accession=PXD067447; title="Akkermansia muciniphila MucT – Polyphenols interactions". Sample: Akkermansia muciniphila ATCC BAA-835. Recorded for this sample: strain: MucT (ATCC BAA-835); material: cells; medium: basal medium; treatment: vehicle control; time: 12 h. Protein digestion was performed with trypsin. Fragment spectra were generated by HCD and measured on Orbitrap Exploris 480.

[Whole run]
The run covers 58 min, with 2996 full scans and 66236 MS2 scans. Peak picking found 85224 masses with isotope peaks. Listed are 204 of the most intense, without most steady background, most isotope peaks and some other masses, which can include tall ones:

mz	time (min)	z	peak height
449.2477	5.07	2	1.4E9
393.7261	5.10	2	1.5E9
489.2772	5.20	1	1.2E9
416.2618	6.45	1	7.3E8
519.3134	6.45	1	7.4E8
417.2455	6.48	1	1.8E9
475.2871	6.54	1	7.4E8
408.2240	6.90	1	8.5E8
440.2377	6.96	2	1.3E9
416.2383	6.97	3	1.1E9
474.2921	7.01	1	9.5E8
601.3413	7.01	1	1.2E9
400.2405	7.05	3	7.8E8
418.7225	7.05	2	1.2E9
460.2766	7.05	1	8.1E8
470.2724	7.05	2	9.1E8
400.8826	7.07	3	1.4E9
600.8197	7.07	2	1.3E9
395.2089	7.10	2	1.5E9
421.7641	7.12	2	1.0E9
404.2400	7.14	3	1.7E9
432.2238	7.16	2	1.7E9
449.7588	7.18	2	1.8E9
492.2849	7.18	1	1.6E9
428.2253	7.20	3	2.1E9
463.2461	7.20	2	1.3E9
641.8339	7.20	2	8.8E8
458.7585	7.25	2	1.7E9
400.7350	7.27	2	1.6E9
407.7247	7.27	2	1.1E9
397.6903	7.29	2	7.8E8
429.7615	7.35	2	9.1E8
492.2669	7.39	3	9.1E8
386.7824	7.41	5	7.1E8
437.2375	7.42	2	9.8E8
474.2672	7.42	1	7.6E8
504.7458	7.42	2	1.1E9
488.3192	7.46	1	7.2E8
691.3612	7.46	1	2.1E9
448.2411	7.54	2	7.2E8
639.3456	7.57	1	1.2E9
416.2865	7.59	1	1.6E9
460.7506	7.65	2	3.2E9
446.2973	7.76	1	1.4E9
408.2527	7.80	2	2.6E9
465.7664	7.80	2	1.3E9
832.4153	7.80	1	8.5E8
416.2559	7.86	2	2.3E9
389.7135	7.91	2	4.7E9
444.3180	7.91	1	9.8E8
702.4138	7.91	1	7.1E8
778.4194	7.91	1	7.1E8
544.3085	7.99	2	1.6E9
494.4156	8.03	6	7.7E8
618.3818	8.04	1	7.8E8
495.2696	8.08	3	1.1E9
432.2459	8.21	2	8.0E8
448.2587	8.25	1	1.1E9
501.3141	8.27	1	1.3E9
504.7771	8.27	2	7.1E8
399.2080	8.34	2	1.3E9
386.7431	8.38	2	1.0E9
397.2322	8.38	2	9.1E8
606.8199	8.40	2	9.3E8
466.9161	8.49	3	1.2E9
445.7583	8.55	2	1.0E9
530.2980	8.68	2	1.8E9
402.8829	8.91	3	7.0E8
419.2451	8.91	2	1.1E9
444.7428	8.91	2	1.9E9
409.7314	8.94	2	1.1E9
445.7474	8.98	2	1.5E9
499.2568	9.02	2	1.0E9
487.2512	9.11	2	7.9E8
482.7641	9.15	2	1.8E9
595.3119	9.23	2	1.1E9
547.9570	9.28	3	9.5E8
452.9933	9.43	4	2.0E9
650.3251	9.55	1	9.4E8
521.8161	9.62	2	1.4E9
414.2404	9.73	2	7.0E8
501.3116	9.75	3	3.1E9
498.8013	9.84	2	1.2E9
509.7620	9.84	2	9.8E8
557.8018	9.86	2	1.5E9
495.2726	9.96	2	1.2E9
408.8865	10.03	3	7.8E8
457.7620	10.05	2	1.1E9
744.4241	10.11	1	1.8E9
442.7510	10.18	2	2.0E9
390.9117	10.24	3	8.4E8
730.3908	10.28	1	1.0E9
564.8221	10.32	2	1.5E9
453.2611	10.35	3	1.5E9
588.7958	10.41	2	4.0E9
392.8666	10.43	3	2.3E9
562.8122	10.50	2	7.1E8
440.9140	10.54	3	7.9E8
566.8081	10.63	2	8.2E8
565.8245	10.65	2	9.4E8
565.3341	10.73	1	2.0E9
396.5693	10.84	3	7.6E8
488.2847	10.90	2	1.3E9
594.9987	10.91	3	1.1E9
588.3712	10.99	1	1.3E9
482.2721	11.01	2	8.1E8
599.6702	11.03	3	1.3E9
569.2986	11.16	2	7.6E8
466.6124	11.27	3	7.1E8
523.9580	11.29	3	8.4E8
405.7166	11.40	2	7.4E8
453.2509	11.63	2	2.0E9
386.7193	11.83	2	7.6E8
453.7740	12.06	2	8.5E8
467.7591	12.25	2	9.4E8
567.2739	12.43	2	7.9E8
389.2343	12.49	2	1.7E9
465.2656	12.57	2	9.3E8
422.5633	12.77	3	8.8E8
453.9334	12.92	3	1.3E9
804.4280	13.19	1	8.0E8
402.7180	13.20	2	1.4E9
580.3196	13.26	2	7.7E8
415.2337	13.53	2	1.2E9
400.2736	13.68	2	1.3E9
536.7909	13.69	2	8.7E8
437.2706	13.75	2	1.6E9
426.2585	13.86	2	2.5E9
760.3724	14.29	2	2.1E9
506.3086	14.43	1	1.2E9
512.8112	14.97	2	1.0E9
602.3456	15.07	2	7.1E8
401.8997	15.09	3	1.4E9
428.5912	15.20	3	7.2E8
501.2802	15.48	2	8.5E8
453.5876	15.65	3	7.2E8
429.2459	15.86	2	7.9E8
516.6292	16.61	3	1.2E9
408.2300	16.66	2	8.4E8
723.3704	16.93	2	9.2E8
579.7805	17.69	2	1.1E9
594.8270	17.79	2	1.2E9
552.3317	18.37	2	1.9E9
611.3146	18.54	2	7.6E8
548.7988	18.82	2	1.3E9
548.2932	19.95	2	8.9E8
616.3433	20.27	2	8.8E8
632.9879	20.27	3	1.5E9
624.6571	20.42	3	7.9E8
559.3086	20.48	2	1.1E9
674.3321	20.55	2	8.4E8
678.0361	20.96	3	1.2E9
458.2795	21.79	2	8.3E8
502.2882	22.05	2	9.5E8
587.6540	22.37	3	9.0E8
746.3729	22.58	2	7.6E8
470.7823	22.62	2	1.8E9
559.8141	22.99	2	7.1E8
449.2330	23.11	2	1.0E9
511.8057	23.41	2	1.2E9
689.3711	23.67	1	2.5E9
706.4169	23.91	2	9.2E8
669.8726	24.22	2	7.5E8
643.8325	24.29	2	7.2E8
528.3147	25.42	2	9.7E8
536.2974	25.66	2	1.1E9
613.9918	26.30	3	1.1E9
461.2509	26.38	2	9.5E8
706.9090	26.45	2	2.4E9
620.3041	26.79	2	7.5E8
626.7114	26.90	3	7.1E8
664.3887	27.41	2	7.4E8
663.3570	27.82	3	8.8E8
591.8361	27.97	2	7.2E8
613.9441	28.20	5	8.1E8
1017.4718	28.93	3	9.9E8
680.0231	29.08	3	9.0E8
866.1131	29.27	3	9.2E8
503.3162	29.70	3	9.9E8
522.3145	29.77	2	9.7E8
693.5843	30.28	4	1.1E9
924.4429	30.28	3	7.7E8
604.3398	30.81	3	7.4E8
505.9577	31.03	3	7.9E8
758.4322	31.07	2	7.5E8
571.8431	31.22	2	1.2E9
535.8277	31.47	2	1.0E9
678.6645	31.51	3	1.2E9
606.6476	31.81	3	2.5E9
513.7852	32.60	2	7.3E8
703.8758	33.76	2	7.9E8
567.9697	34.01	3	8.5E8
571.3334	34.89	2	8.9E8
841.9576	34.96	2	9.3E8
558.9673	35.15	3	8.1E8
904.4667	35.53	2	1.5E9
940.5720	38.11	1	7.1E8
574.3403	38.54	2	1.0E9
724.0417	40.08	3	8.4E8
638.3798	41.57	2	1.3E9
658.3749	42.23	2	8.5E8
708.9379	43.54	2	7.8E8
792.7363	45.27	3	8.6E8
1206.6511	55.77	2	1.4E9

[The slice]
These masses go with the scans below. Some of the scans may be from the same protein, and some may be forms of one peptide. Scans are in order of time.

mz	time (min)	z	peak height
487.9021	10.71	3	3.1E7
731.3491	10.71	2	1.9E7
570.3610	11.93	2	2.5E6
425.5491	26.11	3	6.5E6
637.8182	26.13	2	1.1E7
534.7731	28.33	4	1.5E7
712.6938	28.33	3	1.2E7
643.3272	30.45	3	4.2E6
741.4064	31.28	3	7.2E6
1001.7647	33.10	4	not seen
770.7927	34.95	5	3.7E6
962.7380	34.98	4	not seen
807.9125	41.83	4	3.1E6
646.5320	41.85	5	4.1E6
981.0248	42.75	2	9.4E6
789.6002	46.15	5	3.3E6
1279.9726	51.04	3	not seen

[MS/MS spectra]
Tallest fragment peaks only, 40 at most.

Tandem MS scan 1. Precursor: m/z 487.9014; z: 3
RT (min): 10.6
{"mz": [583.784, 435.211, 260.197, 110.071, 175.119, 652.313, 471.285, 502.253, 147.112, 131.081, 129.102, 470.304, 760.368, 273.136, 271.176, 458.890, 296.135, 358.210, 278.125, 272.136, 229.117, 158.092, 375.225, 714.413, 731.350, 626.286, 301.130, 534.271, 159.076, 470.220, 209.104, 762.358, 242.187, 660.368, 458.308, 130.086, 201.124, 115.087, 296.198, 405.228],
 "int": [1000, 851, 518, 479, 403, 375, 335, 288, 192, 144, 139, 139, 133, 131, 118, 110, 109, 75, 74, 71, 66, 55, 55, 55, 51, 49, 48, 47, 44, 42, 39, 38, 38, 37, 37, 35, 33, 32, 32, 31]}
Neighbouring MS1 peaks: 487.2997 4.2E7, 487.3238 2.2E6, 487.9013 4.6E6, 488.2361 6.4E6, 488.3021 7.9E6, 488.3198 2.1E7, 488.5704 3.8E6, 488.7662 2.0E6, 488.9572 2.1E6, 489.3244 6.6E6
Top hit: SAHYSRPEEMVR
Confidence in the match: 99%
Other possibilities: none
From: Beta-lactamase domain protein (Amuc_1883, B2UN86)
Assigned peaks: 110.071 -> imm. H; 131.081 -> a2; 158.092 -> y1-NH3; 159.076 -> b2; 175.119 -> y1; 209.104 -> int AH; 273.136 -> int HY-CO; 278.125 -> b3-H2O; 296.135 -> b3; 301.130 -> int HY; 405.228 -> y3; 435.211 -> y10^3; 458.890 -> y11^3; 502.253 -> y8^2; 534.271 -> y4; 583.784 -> y9^2; 652.313 -> y10^2; 731.350 -> prec^2; 760.368 -> y6

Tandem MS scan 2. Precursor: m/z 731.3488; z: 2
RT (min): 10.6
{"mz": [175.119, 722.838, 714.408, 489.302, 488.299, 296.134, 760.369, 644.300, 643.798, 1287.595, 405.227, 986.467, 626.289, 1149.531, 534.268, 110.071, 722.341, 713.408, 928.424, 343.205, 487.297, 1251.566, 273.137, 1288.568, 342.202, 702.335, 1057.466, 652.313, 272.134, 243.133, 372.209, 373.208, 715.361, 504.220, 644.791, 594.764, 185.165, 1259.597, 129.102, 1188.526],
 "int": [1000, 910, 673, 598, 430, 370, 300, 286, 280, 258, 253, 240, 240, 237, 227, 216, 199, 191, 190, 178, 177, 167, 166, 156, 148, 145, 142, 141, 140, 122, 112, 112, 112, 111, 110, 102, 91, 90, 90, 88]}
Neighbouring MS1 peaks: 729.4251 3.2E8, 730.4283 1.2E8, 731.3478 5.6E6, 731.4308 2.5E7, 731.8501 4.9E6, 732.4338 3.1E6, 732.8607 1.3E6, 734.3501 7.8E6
The same neutral mass as scan 1, in a different charge state and at about the same time. Recurring here: that scan's b3, y1, y3, y4, y6 and y10^2.
Top hit: SAHYSRPEEMVR
Confidence in the match: 99%
Other possibilities: none
From: Beta-lactamase domain protein (Amuc_1883, B2UN86)
Assigned peaks: 110.071 -> imm. H; 175.119 -> y1; 296.134 -> b3; 405.227 -> y3; 534.268 -> y4; 594.764 -> b10^2; 643.798 -> y10-NH3^2; 644.300 -> b11^2; 652.313 -> y10^2; 702.335 -> b6; 722.341 -> prec-H2O^2; 722.838 -> prec-NH3^2; 760.369 -> y6; 928.424 -> b8; 986.467 -> y8-NH3; 1057.466 -> b9; 1149.531 -> y9-NH3; 1188.526 -> b10; 1287.595 -> b11

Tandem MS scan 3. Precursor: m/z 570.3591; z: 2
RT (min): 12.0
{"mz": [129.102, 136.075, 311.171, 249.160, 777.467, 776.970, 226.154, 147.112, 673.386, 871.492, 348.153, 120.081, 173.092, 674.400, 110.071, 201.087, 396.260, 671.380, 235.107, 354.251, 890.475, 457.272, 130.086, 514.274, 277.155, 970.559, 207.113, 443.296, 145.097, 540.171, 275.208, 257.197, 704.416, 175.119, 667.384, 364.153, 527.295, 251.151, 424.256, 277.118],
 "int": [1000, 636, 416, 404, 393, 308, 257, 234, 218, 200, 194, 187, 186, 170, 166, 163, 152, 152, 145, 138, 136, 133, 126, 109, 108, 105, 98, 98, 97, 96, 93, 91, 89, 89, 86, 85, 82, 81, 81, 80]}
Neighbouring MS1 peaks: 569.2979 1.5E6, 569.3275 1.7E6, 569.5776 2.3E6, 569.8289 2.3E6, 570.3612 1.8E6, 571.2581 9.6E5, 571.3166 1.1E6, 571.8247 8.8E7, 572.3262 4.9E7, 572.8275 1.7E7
Top hit: unassigned

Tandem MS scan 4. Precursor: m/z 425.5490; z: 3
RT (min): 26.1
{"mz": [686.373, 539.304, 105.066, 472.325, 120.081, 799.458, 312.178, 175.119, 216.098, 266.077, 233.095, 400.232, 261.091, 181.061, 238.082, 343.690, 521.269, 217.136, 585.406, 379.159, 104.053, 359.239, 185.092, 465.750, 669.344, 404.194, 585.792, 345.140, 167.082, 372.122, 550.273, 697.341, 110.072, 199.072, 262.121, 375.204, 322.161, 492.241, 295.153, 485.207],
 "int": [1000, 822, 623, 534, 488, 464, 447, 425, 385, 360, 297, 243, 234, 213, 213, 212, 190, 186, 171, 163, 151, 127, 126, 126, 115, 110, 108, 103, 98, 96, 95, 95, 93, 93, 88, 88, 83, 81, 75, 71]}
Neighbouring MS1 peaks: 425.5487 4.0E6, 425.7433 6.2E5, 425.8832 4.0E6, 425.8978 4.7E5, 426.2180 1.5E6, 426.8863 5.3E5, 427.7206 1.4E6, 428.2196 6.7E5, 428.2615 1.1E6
Top hit: SQEMLFNIHR
Confidence in the match: 99%
Other possibilities: none
From: Beta-lactamase domain protein (Amuc_1883, B2UN86)
Assigned peaks: 104.053 -> imm. M; 110.072 -> imm. H; 120.081 -> imm. F; 175.119 -> y1; 199.072 -> b2-NH3; 216.098 -> b2; 233.095 -> int EM-CO; 261.091 -> int EM; 262.121 -> int FN; 295.153 -> y2-NH3; 312.178 -> y2; 343.690 -> y5^2; 345.140 -> b3; 375.204 -> int LFN; 400.232 -> y6^2; 465.750 -> y7^2; 521.269 -> y8-H2O^2; 539.304 -> y4; 585.792 -> y9-NH3^2; 669.344 -> y5-NH3; 686.373 -> y5; 799.458 -> y6

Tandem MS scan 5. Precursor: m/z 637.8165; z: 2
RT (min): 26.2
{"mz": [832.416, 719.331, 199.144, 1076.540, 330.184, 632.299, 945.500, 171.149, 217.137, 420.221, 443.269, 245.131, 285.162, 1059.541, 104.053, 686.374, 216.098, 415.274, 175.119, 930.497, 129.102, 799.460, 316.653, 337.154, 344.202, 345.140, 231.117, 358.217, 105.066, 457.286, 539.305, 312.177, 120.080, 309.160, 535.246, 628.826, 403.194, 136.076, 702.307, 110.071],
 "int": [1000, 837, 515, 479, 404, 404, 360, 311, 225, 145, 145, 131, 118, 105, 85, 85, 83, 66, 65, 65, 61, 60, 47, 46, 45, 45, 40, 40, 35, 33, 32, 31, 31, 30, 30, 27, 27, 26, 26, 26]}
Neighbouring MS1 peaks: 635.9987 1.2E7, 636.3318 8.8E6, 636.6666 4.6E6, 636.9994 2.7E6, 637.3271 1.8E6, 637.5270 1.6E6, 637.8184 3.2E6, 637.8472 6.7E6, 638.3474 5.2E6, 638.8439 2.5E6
The same neutral mass as scan 4, in a different charge state and at about the same time. The peaks in common include scan 4's b2, b3, y1, y2, y4, y5 and y6.
Top hit: SQEMLFNIHR
Confidence in the match: 90%
Other possibilities: none
From: Beta-lactamase domain protein (Amuc_1883, B2UN86)
Assigned peaks: 104.053 -> imm. M; 110.071 -> imm. H; 120.080 -> imm. F; 175.119 -> y1; 216.098 -> b2; 312.177 -> y2; 345.140 -> b3; 539.305 -> y4; 686.374 -> y5; 799.460 -> y6; 930.497 -> y7; 1059.541 -> y8
Looks chimeric with: VVMIISPDSTGR/2 at m/z 637.85, with 199.144 -> b2; 330.184 -> b3; 420.221 -> y4; 443.269 -> b4; 535.246 -> y5; 632.299 -> y6; 719.331 -> y7; 832.416 -> y8; 945.500 -> y9; 1076.540 -> y10

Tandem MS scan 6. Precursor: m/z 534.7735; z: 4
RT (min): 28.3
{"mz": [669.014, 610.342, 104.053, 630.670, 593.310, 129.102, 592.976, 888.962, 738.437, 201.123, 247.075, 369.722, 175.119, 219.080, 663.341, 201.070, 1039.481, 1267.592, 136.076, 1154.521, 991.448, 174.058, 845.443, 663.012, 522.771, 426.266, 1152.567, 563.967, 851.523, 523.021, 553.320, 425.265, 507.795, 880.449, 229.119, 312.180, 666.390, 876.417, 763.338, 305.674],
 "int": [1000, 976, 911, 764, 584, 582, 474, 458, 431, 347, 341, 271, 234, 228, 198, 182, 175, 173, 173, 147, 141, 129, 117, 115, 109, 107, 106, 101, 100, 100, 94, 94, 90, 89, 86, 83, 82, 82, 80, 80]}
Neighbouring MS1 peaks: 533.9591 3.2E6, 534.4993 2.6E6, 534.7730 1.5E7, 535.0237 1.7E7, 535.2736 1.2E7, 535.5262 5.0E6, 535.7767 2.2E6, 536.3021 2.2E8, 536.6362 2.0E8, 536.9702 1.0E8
Top hit: MDLSNFREEYLKGQLHR
Confidence in the match: 99%
Other possibilities: none
From: Pyridoxamine 5'-phosphate oxidase (Amuc_1262, B2URK2)
Assigned peaks: 104.053 -> imm. M; 136.076 -> imm. Y; 175.119 -> y1; 201.123 -> int LS; 219.080 -> a2; 229.119 -> int DL; 247.075 -> b2; 305.674 -> y5^2; 312.180 -> y2; 369.722 -> y6^2; 425.265 -> y3; 426.266 -> y7^2; 507.795 -> y8^2; 553.320 -> y4; 563.967 -> y13^3; 592.976 -> y14^3; 593.310 -> y5-NH3; 610.342 -> y5; 630.670 -> y15^3; 669.014 -> y16^3; 738.437 -> y6; 845.443 -> y13^2; 851.523 -> y7; 880.449 -> y14-NH3^2; 888.962 -> y14^2

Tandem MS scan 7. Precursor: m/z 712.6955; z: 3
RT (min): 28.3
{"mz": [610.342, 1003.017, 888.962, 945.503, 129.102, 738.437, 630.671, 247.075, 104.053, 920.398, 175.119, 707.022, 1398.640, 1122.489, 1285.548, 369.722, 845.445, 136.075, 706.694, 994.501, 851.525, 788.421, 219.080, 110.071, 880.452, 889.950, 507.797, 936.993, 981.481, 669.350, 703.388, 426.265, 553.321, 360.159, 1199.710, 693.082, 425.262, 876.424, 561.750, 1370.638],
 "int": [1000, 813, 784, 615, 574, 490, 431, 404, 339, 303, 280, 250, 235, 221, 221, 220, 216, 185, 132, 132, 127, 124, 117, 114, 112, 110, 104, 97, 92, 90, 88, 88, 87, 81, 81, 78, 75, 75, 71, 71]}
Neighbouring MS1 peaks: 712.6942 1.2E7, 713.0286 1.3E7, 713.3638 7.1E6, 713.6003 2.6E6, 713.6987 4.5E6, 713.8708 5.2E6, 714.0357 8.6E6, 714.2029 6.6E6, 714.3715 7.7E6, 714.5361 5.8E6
The same neutral mass as scan 6, in a different charge state and at about the same time. Recurring here: scan 6's y6, y6^2, y7, y7^2, y8^2, y13^2, y14^2 and y15^3.
Top hit: MDLSNFREEYLKGQLHR
Confidence in the match: 99%
Other possibilities: none
From: Pyridoxamine 5'-phosphate oxidase (Amuc_1262, B2URK2)
Assigned peaks: 104.053 -> imm. M; 110.071 -> imm. H; 136.075 -> imm. Y; 175.119 -> y1; 219.080 -> a2; 247.075 -> b2; 360.159 -> b3; 369.722 -> y6^2; 425.262 -> y3; 426.265 -> y7^2; 507.797 -> y8^2; 553.321 -> y4; 561.750 -> b9^2; 610.342 -> y5; 630.671 -> y15^3; 706.694 -> prec-H2O^3; 707.022 -> prec-NH3^3; 738.437 -> y6; 788.421 -> y12^2; 845.445 -> y13^2; 851.525 -> y7; 880.452 -> y14-NH3^2; 888.962 -> y14^2; 936.993 -> y15-NH3^2; 945.503 -> y15^2; 981.481 -> b16^2; 994.501 -> y16-NH3^2; 1003.017 -> y16^2; 1122.489 -> b9; 1285.548 -> b10; 1370.638 -> a11; 1398.640 -> b11

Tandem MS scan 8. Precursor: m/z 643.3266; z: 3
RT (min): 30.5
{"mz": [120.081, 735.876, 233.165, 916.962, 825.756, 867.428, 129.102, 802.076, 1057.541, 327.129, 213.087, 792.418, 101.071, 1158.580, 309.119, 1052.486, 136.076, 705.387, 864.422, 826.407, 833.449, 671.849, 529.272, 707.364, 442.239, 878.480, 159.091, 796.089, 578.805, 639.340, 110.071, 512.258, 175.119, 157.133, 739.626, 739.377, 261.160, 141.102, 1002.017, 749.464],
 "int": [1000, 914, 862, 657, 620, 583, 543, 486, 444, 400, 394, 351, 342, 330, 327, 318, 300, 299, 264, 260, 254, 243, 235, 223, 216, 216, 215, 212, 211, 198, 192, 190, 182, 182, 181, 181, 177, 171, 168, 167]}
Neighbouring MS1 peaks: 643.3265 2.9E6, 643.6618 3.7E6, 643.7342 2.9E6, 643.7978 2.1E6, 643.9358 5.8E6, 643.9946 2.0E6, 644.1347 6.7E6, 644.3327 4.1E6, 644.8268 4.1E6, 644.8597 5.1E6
Top hit: ESQLGAWVSHQSSVISGR
Confidence in the match: 99%
Other possibilities: none
From: Pyridoxamine 5'-phosphate oxidase (Amuc_1262, B2URK2)
Assigned peaks: 101.071 -> imm. Q; 110.071 -> imm. H; 159.091 -> imm. W; 175.119 -> y1; 327.129 -> b3-H2O; 529.272 -> y10^2; 578.805 -> y11^2; 671.849 -> y12^2; 705.387 -> y7; 707.364 -> y13^2; 735.876 -> y14^2; 792.418 -> y15^2; 833.449 -> y8; 1057.541 -> y10

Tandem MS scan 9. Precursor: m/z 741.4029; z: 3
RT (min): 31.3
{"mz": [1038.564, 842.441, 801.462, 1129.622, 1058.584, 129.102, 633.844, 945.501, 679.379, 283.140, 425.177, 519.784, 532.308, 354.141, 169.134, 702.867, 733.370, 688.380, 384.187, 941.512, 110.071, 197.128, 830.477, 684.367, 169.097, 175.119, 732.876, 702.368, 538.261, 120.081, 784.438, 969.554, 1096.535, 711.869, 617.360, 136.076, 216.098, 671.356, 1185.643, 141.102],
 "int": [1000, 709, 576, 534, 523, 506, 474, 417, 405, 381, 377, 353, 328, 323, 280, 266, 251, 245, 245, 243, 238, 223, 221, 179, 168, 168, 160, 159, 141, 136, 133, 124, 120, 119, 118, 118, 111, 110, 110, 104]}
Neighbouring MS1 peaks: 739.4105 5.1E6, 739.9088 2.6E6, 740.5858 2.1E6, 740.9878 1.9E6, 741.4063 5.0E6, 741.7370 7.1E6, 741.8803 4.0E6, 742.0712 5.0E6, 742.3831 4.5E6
Top hit: FKQQGVIPANTPVYFGGLSAK
Confidence in the match: 90%
Other possibilities: none
From: Beta-lactamase domain protein (Amuc_1883, B2UN86)
Assigned peaks: 120.081 -> imm. F; 129.102 -> y1-H2O; 136.076 -> imm. Y; 141.102 -> int PA-CO; 169.097 -> int PA; 169.134 -> int PV-CO; 197.128 -> int PV; 216.098 -> int NT; 283.140 -> int PAN; 384.187 -> int PANT; 519.784 -> y10^2; 532.308 -> y6; 671.356 -> b6-NH3; 679.379 -> y7; 688.380 -> b6; 702.368 -> y14-H2O^2; 702.867 -> y14-NH3^2; 784.438 -> b7-NH3; 801.462 -> b7; 842.441 -> y8; 941.512 -> y9; 969.554 -> b9; 1038.564 -> y10

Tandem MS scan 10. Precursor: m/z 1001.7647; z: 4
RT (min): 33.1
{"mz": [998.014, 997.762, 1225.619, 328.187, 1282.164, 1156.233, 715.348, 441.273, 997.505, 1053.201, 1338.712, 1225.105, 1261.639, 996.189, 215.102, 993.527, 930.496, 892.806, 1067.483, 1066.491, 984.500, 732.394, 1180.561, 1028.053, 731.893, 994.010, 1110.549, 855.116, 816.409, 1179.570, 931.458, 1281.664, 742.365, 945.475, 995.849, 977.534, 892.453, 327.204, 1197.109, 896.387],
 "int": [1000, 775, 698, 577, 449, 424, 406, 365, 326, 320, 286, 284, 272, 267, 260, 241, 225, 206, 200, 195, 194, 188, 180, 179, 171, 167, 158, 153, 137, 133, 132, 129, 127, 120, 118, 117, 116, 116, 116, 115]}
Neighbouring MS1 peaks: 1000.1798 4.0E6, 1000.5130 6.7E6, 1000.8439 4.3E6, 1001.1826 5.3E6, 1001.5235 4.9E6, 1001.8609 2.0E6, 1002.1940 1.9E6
Top hit: QVVLVHGDPDAVEWMHHTLSAKMPDSTIVVPEPGRR
Confidence in the match: 60%
Other possibilities: none
From: Beta-lactamase domain protein (Amuc_1883, B2UN86), if the peptide is right
Assigned peaks: 327.204 -> b3; 997.505 -> prec-NH3^4; 997.762 -> prec-NH3^4 isotope; 998.014 -> prec-NH3^4 2nd isotope

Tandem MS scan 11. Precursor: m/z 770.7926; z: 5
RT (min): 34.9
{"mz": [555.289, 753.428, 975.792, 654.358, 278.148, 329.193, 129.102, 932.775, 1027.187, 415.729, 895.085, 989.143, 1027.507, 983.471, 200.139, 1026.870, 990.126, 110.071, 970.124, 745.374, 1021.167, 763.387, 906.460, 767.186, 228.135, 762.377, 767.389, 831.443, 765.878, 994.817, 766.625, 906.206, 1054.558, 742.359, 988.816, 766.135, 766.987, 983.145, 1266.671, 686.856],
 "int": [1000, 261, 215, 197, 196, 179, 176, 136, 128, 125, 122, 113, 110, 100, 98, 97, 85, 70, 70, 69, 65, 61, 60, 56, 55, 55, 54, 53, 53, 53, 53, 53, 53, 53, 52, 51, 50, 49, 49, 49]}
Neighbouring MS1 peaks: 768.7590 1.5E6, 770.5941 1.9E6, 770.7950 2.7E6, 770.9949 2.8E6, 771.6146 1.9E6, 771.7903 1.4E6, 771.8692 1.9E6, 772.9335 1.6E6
Top hit: QVVLVHGDPDAVEWMHHTLSAKMPDSTIVVPEPGR via the M+2 peak
Confidence in the match: 60%
Other possibilities: none
From: Beta-lactamase domain protein (Amuc_1883, B2UN86), if the peptide is right
Assigned peaks: 110.071 -> imm. H; 200.139 -> a2; 228.135 -> b2; 278.148 -> y5^2; 329.193 -> y3; 415.729 -> b8-H2O^2; 555.289 -> y5; 654.358 -> y6; 753.428 -> y7; 766.987 -> prec-NH3^5; 767.186 -> prec-NH3^5 isotope; 767.389 -> prec-NH3^5 2nd isotope; 831.443 -> b8-NH3; 906.460 -> y24^3; 994.817 -> b27^3; 1266.671 -> y12

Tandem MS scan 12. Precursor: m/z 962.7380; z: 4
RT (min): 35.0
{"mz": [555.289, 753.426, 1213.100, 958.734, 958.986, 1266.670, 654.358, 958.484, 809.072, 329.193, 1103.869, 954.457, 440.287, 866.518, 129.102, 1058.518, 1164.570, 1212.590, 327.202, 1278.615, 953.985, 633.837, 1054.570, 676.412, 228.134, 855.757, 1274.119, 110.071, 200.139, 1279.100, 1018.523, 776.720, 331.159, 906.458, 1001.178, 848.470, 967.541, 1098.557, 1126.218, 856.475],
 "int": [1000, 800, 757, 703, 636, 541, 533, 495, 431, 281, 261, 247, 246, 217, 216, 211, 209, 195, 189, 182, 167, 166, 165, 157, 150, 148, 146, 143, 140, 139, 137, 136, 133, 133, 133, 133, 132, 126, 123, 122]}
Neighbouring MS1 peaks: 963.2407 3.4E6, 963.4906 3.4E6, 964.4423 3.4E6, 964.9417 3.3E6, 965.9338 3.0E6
Top hit: QVVLVHGDPDAVEWMHHTLSAKMPDSTIVVPEPGR
Confidence in the match: 90%
Other possibilities: none
From: Beta-lactamase domain protein (Amuc_1883, B2UN86)
Assigned peaks: 110.071 -> imm. H; 200.139 -> a2; 228.134 -> b2; 327.202 -> b3; 329.193 -> y3; 440.287 -> b4; 555.289 -> y5; 633.837 -> y12^2; 654.358 -> y6; 676.412 -> b6; 753.426 -> y7; 848.470 -> b8; 866.518 -> y8; 906.458 -> y24^3; 958.484 -> prec-NH3^4; 958.734 -> prec-NH3^4 isotope; 958.986 -> prec-NH3^4 2nd isotope; 1098.557 -> b30^3; 1103.869 -> y30^3; 1266.670 -> y12

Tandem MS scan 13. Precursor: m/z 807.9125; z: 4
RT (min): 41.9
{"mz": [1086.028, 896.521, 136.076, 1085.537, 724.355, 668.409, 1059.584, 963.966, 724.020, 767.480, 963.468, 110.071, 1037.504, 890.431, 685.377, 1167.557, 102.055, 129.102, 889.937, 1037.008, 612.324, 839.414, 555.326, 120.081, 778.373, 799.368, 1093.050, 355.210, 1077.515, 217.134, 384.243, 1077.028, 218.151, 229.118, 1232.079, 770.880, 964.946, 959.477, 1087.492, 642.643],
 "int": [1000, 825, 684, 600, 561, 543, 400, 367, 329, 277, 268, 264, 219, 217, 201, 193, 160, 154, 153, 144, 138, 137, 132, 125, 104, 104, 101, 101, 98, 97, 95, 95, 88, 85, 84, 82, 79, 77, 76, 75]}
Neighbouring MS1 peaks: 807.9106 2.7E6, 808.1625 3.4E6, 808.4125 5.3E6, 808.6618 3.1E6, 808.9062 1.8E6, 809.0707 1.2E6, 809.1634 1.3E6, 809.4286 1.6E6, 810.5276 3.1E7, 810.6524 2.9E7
Top hit: RLDLGIVEYPFFTHNDLDRLSDAWHAK
Confidence in the match: 99%
Other possibilities: none
From: Beta-lactamase domain protein (Amuc_1883, B2UN86)
Assigned peaks: 102.055 -> imm. E; 110.071 -> imm. H; 120.081 -> imm. F; 129.102 -> y1-H2O; 136.076 -> imm. Y; 218.151 -> y2; 229.118 -> int LD; 355.210 -> y3; 384.243 -> b7^2; 555.326 -> b5; 612.324 -> y5; 642.643 -> y16^3; 668.409 -> b6; 724.020 -> y18^3; 724.355 -> y18^3 isotope; 767.480 -> b7; 770.880 -> y13^2; 778.373 -> y19^3; 839.414 -> y14^2; 889.937 -> y15^2; 890.431 -> y15^2 isotope; 896.521 -> b8; 959.477 -> b16^2; 963.468 -> y16^2; 963.966 -> y16^2 isotope; 1037.008 -> y17^2; 1037.504 -> y17^2 isotope; 1059.584 -> b9; 1077.028 -> y18-NH3^2; 1085.537 -> y18^2

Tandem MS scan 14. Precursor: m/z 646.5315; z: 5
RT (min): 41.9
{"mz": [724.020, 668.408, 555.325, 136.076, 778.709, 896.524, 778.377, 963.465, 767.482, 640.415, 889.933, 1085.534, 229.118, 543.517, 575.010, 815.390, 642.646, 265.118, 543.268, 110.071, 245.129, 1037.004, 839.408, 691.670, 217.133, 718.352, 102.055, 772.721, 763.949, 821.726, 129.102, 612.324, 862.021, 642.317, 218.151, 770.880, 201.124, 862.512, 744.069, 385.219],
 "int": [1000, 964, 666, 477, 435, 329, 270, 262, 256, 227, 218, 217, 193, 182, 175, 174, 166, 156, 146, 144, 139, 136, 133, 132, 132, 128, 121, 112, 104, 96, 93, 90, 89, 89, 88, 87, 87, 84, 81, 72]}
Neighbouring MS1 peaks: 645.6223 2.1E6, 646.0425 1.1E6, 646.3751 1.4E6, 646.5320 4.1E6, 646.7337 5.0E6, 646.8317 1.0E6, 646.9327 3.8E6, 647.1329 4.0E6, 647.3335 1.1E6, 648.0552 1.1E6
The same neutral mass as scan 13, at another charge and at about the same time. Recurring here: that scan's y14^2, y15^2, y16^2, y16^3, y17^2, y18^2, y18^3 and y19^3.
Top hit: RLDLGIVEYPFFTHNDLDRLSDAWHAK
Confidence in the match: 99%
Other possibilities: none
From: Beta-lactamase domain protein (Amuc_1883, B2UN86)
Assigned peaks: 102.055 -> imm. E; 110.071 -> imm. H; 129.102 -> y1-H2O; 136.076 -> imm. Y; 201.124 -> y2-NH3; 217.133 -> int PF-CO; 218.151 -> y2; 229.118 -> int LD; 245.129 -> int PF; 385.219 -> b3; 555.325 -> b5; 612.324 -> y5; 640.415 -> a6; 642.646 -> y16^3; 668.408 -> b6; 691.670 -> y17^3; 724.020 -> y18^3; 767.482 -> b7; 770.880 -> y13^2; 778.377 -> y19^3; 778.709 -> y19^3 isotope; 839.408 -> y14^2; 889.933 -> y15^2; 896.524 -> b8; 963.465 -> y16^2; 1037.004 -> y17^2; 1085.534 -> y18^2

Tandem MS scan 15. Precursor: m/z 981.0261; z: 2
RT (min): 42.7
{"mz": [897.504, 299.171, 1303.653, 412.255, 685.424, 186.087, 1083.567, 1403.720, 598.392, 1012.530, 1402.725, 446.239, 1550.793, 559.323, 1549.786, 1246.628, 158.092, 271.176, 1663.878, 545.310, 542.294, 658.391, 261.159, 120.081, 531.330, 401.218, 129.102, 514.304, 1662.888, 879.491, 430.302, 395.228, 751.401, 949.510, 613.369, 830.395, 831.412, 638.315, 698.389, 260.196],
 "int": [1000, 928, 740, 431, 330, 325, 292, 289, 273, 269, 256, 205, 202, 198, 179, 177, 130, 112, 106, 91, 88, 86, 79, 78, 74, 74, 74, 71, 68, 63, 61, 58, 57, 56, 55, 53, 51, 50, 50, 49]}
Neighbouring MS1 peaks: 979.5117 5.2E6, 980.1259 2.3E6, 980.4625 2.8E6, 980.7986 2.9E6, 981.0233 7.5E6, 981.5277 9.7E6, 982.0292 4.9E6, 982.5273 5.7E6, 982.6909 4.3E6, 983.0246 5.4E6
Top hit: NAILFVGYADPDSPAGLLK
Confidence in the match: 99%
Other possibilities: none
From: Beta-lactamase domain protein (Amuc_1883, B2UN86)
Assigned peaks: 120.081 -> imm. F; 129.102 -> y1-H2O; 158.092 -> a2; 186.087 -> b2; 260.196 -> y2; 261.159 -> int LF; 271.176 -> a3; 299.171 -> b3; 395.228 -> b4-NH3; 412.255 -> b4; 430.302 -> y4; 531.330 -> a5; 559.323 -> b5; 598.392 -> y6; 658.391 -> b6; 685.424 -> y7; 698.389 -> b7-NH3; 879.491 -> y9-H2O; 897.504 -> y9; 949.510 -> b9; 1012.530 -> y10; 1083.567 -> y11; 1246.628 -> y12; 1303.653 -> y13; 1402.725 -> y14; 1403.720 -> y14 isotope; 1549.786 -> y15; 1550.793 -> y15 isotope

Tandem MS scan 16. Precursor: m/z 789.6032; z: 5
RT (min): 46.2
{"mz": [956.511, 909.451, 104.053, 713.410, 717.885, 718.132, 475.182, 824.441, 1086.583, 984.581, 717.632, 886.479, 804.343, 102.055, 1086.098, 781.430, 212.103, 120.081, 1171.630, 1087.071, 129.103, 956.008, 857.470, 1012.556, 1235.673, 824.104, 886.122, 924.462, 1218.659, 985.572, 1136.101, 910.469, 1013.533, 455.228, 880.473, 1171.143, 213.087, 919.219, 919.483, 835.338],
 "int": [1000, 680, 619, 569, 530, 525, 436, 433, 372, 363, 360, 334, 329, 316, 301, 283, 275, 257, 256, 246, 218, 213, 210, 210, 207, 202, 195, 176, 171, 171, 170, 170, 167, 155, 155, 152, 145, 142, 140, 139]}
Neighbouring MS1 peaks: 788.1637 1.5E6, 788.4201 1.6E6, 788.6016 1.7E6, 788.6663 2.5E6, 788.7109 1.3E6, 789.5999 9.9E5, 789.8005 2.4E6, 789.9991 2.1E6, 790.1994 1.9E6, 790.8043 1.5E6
Top hit: AAMPDFDSLEPNSVEAVFLSHSHLDHLGTLPVLQEK
Confidence in the match: 90%
Other possibilities: none
From: Beta-lactamase domain protein (Amuc_1883, B2UN86)
Assigned peaks: 102.055 -> imm. E; 104.053 -> imm. M; 120.081 -> imm. F; 129.103 -> y1-H2O; 475.182 -> int PDFD; 713.410 -> y6; 824.104 -> y22^3; 824.441 -> y22^3 isotope; 835.338 -> b8; 956.008 -> y17^2; 956.511 -> y26^3; 984.581 -> y9; 1012.556 -> y18^2; 1086.098 -> y19^2; 1171.143 -> y21^2; 1235.673 -> y22^2

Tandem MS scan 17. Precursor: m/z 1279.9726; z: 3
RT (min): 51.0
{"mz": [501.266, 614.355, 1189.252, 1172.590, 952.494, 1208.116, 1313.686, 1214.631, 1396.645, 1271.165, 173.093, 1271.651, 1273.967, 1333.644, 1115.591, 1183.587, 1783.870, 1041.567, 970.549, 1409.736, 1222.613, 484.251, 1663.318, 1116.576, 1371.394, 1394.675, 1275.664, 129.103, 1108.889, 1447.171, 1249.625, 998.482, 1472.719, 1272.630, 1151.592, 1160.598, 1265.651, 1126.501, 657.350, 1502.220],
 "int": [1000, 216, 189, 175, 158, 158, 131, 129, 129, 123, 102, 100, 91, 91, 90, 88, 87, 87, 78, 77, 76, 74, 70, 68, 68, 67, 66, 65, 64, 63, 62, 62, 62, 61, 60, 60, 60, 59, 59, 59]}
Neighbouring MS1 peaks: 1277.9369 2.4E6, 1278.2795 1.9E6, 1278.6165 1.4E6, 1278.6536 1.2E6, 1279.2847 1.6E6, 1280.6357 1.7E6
Top hit: APLVCSPGNIYVVSSGMMTENTLSNVMAEQVLPQEK via the M+1 peak
Confidence in the match: 80%
Other possibilities: APLVCSPGNIYVVSSGMMTEN[Deamidated]TLSNVMAEQVLPQEK, probability 5%
The extra dalton could be deamidation or an isotope peak.
From: Beta-lactamase domain protein (Amuc_1883, B2UN86)
Assigned peaks, taking the likeliest candidate: 129.103 -> y1-H2O; 484.251 -> b5; 501.266 -> y4; 614.355 -> y5; 952.494 -> b10; 1041.567 -> y9; 1172.590 -> y10; 1214.631 -> b12; 1271.651 -> y11; 1273.967 -> prec-NH3^3; 1313.686 -> b13; 1472.719 -> y13; 1783.870 -> y16-NH3

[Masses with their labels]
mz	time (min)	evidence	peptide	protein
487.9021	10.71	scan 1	SAHYSRPEEMVR	Beta-lactamase domain protein (B2UN86)
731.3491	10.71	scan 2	SAHYSRPEEMVR	Beta-lactamase domain protein (B2UN86)
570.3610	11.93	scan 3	unlabelled	-
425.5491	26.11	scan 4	SQEMLFNIHR	Beta-lactamase domain protein (B2UN86)
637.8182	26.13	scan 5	SQEMLFNIHR	Beta-lactamase domain protein (B2UN86)
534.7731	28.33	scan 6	MDLSNFREEYLKGQLHR	Pyridoxamine 5'-phosphate oxidase (B2URK2)
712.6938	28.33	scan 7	MDLSNFREEYLKGQLHR	Pyridoxamine 5'-phosphate oxidase (B2URK2)
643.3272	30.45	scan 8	ESQLGAWVSHQSSVISGR	Pyridoxamine 5'-phosphate oxidase (B2URK2)
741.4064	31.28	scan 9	FKQQGVIPANTPVYFGGLSAK	Beta-lactamase domain protein (B2UN86)
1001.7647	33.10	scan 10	QVVLVHGDPDAVEWMHHTLSAKMPDSTIVVPEPGRR (uncertain)	Beta-lactamase domain protein (B2UN86), if the peptide is right
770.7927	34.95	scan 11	QVVLVHGDPDAVEWMHHTLSAKMPDSTIVVPEPGR via the M+2 peak (uncertain)	Beta-lactamase domain protein (B2UN86), if the peptide is right
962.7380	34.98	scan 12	QVVLVHGDPDAVEWMHHTLSAKMPDSTIVVPEPGR	Beta-lactamase domain protein (B2UN86)
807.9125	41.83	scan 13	RLDLGIVEYPFFTHNDLDRLSDAWHAK	Beta-lactamase domain protein (B2UN86)
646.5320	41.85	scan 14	RLDLGIVEYPFFTHNDLDRLSDAWHAK	Beta-lactamase domain protein (B2UN86)
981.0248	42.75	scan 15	NAILFVGYADPDSPAGLLK	Beta-lactamase domain protein (B2UN86)
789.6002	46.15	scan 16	AAMPDFDSLEPNSVEAVFLSHSHLDHLGTLPVLQEK	Beta-lactamase domain protein (B2UN86)
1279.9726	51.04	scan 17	APLVCSPGNIYVVSSGMMTENTLSNVMAEQVLPQEK via the M+1 peak (uncertain)	Beta-lactamase domain protein (B2UN86)

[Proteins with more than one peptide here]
- Scans 1, 2, 4, 5, 9, 12, 13, 14, 15, 16 and 17: 8 peptides of Beta-lactamase domain protein (Amuc_1883, B2UN86). These scans cover residues 41-76, 107-133, 212-223, 248-278, 314-368 and 416-450 of its 456 residues. Scans 10 and 11 may belong here too.
- Scans 6, 7 and 8: 2 peptides of Pyridoxamine 5'-phosphate oxidase (Amuc_1262, B2URK2). These scans cover residues 1-17 and 129-146 of its 212 residues.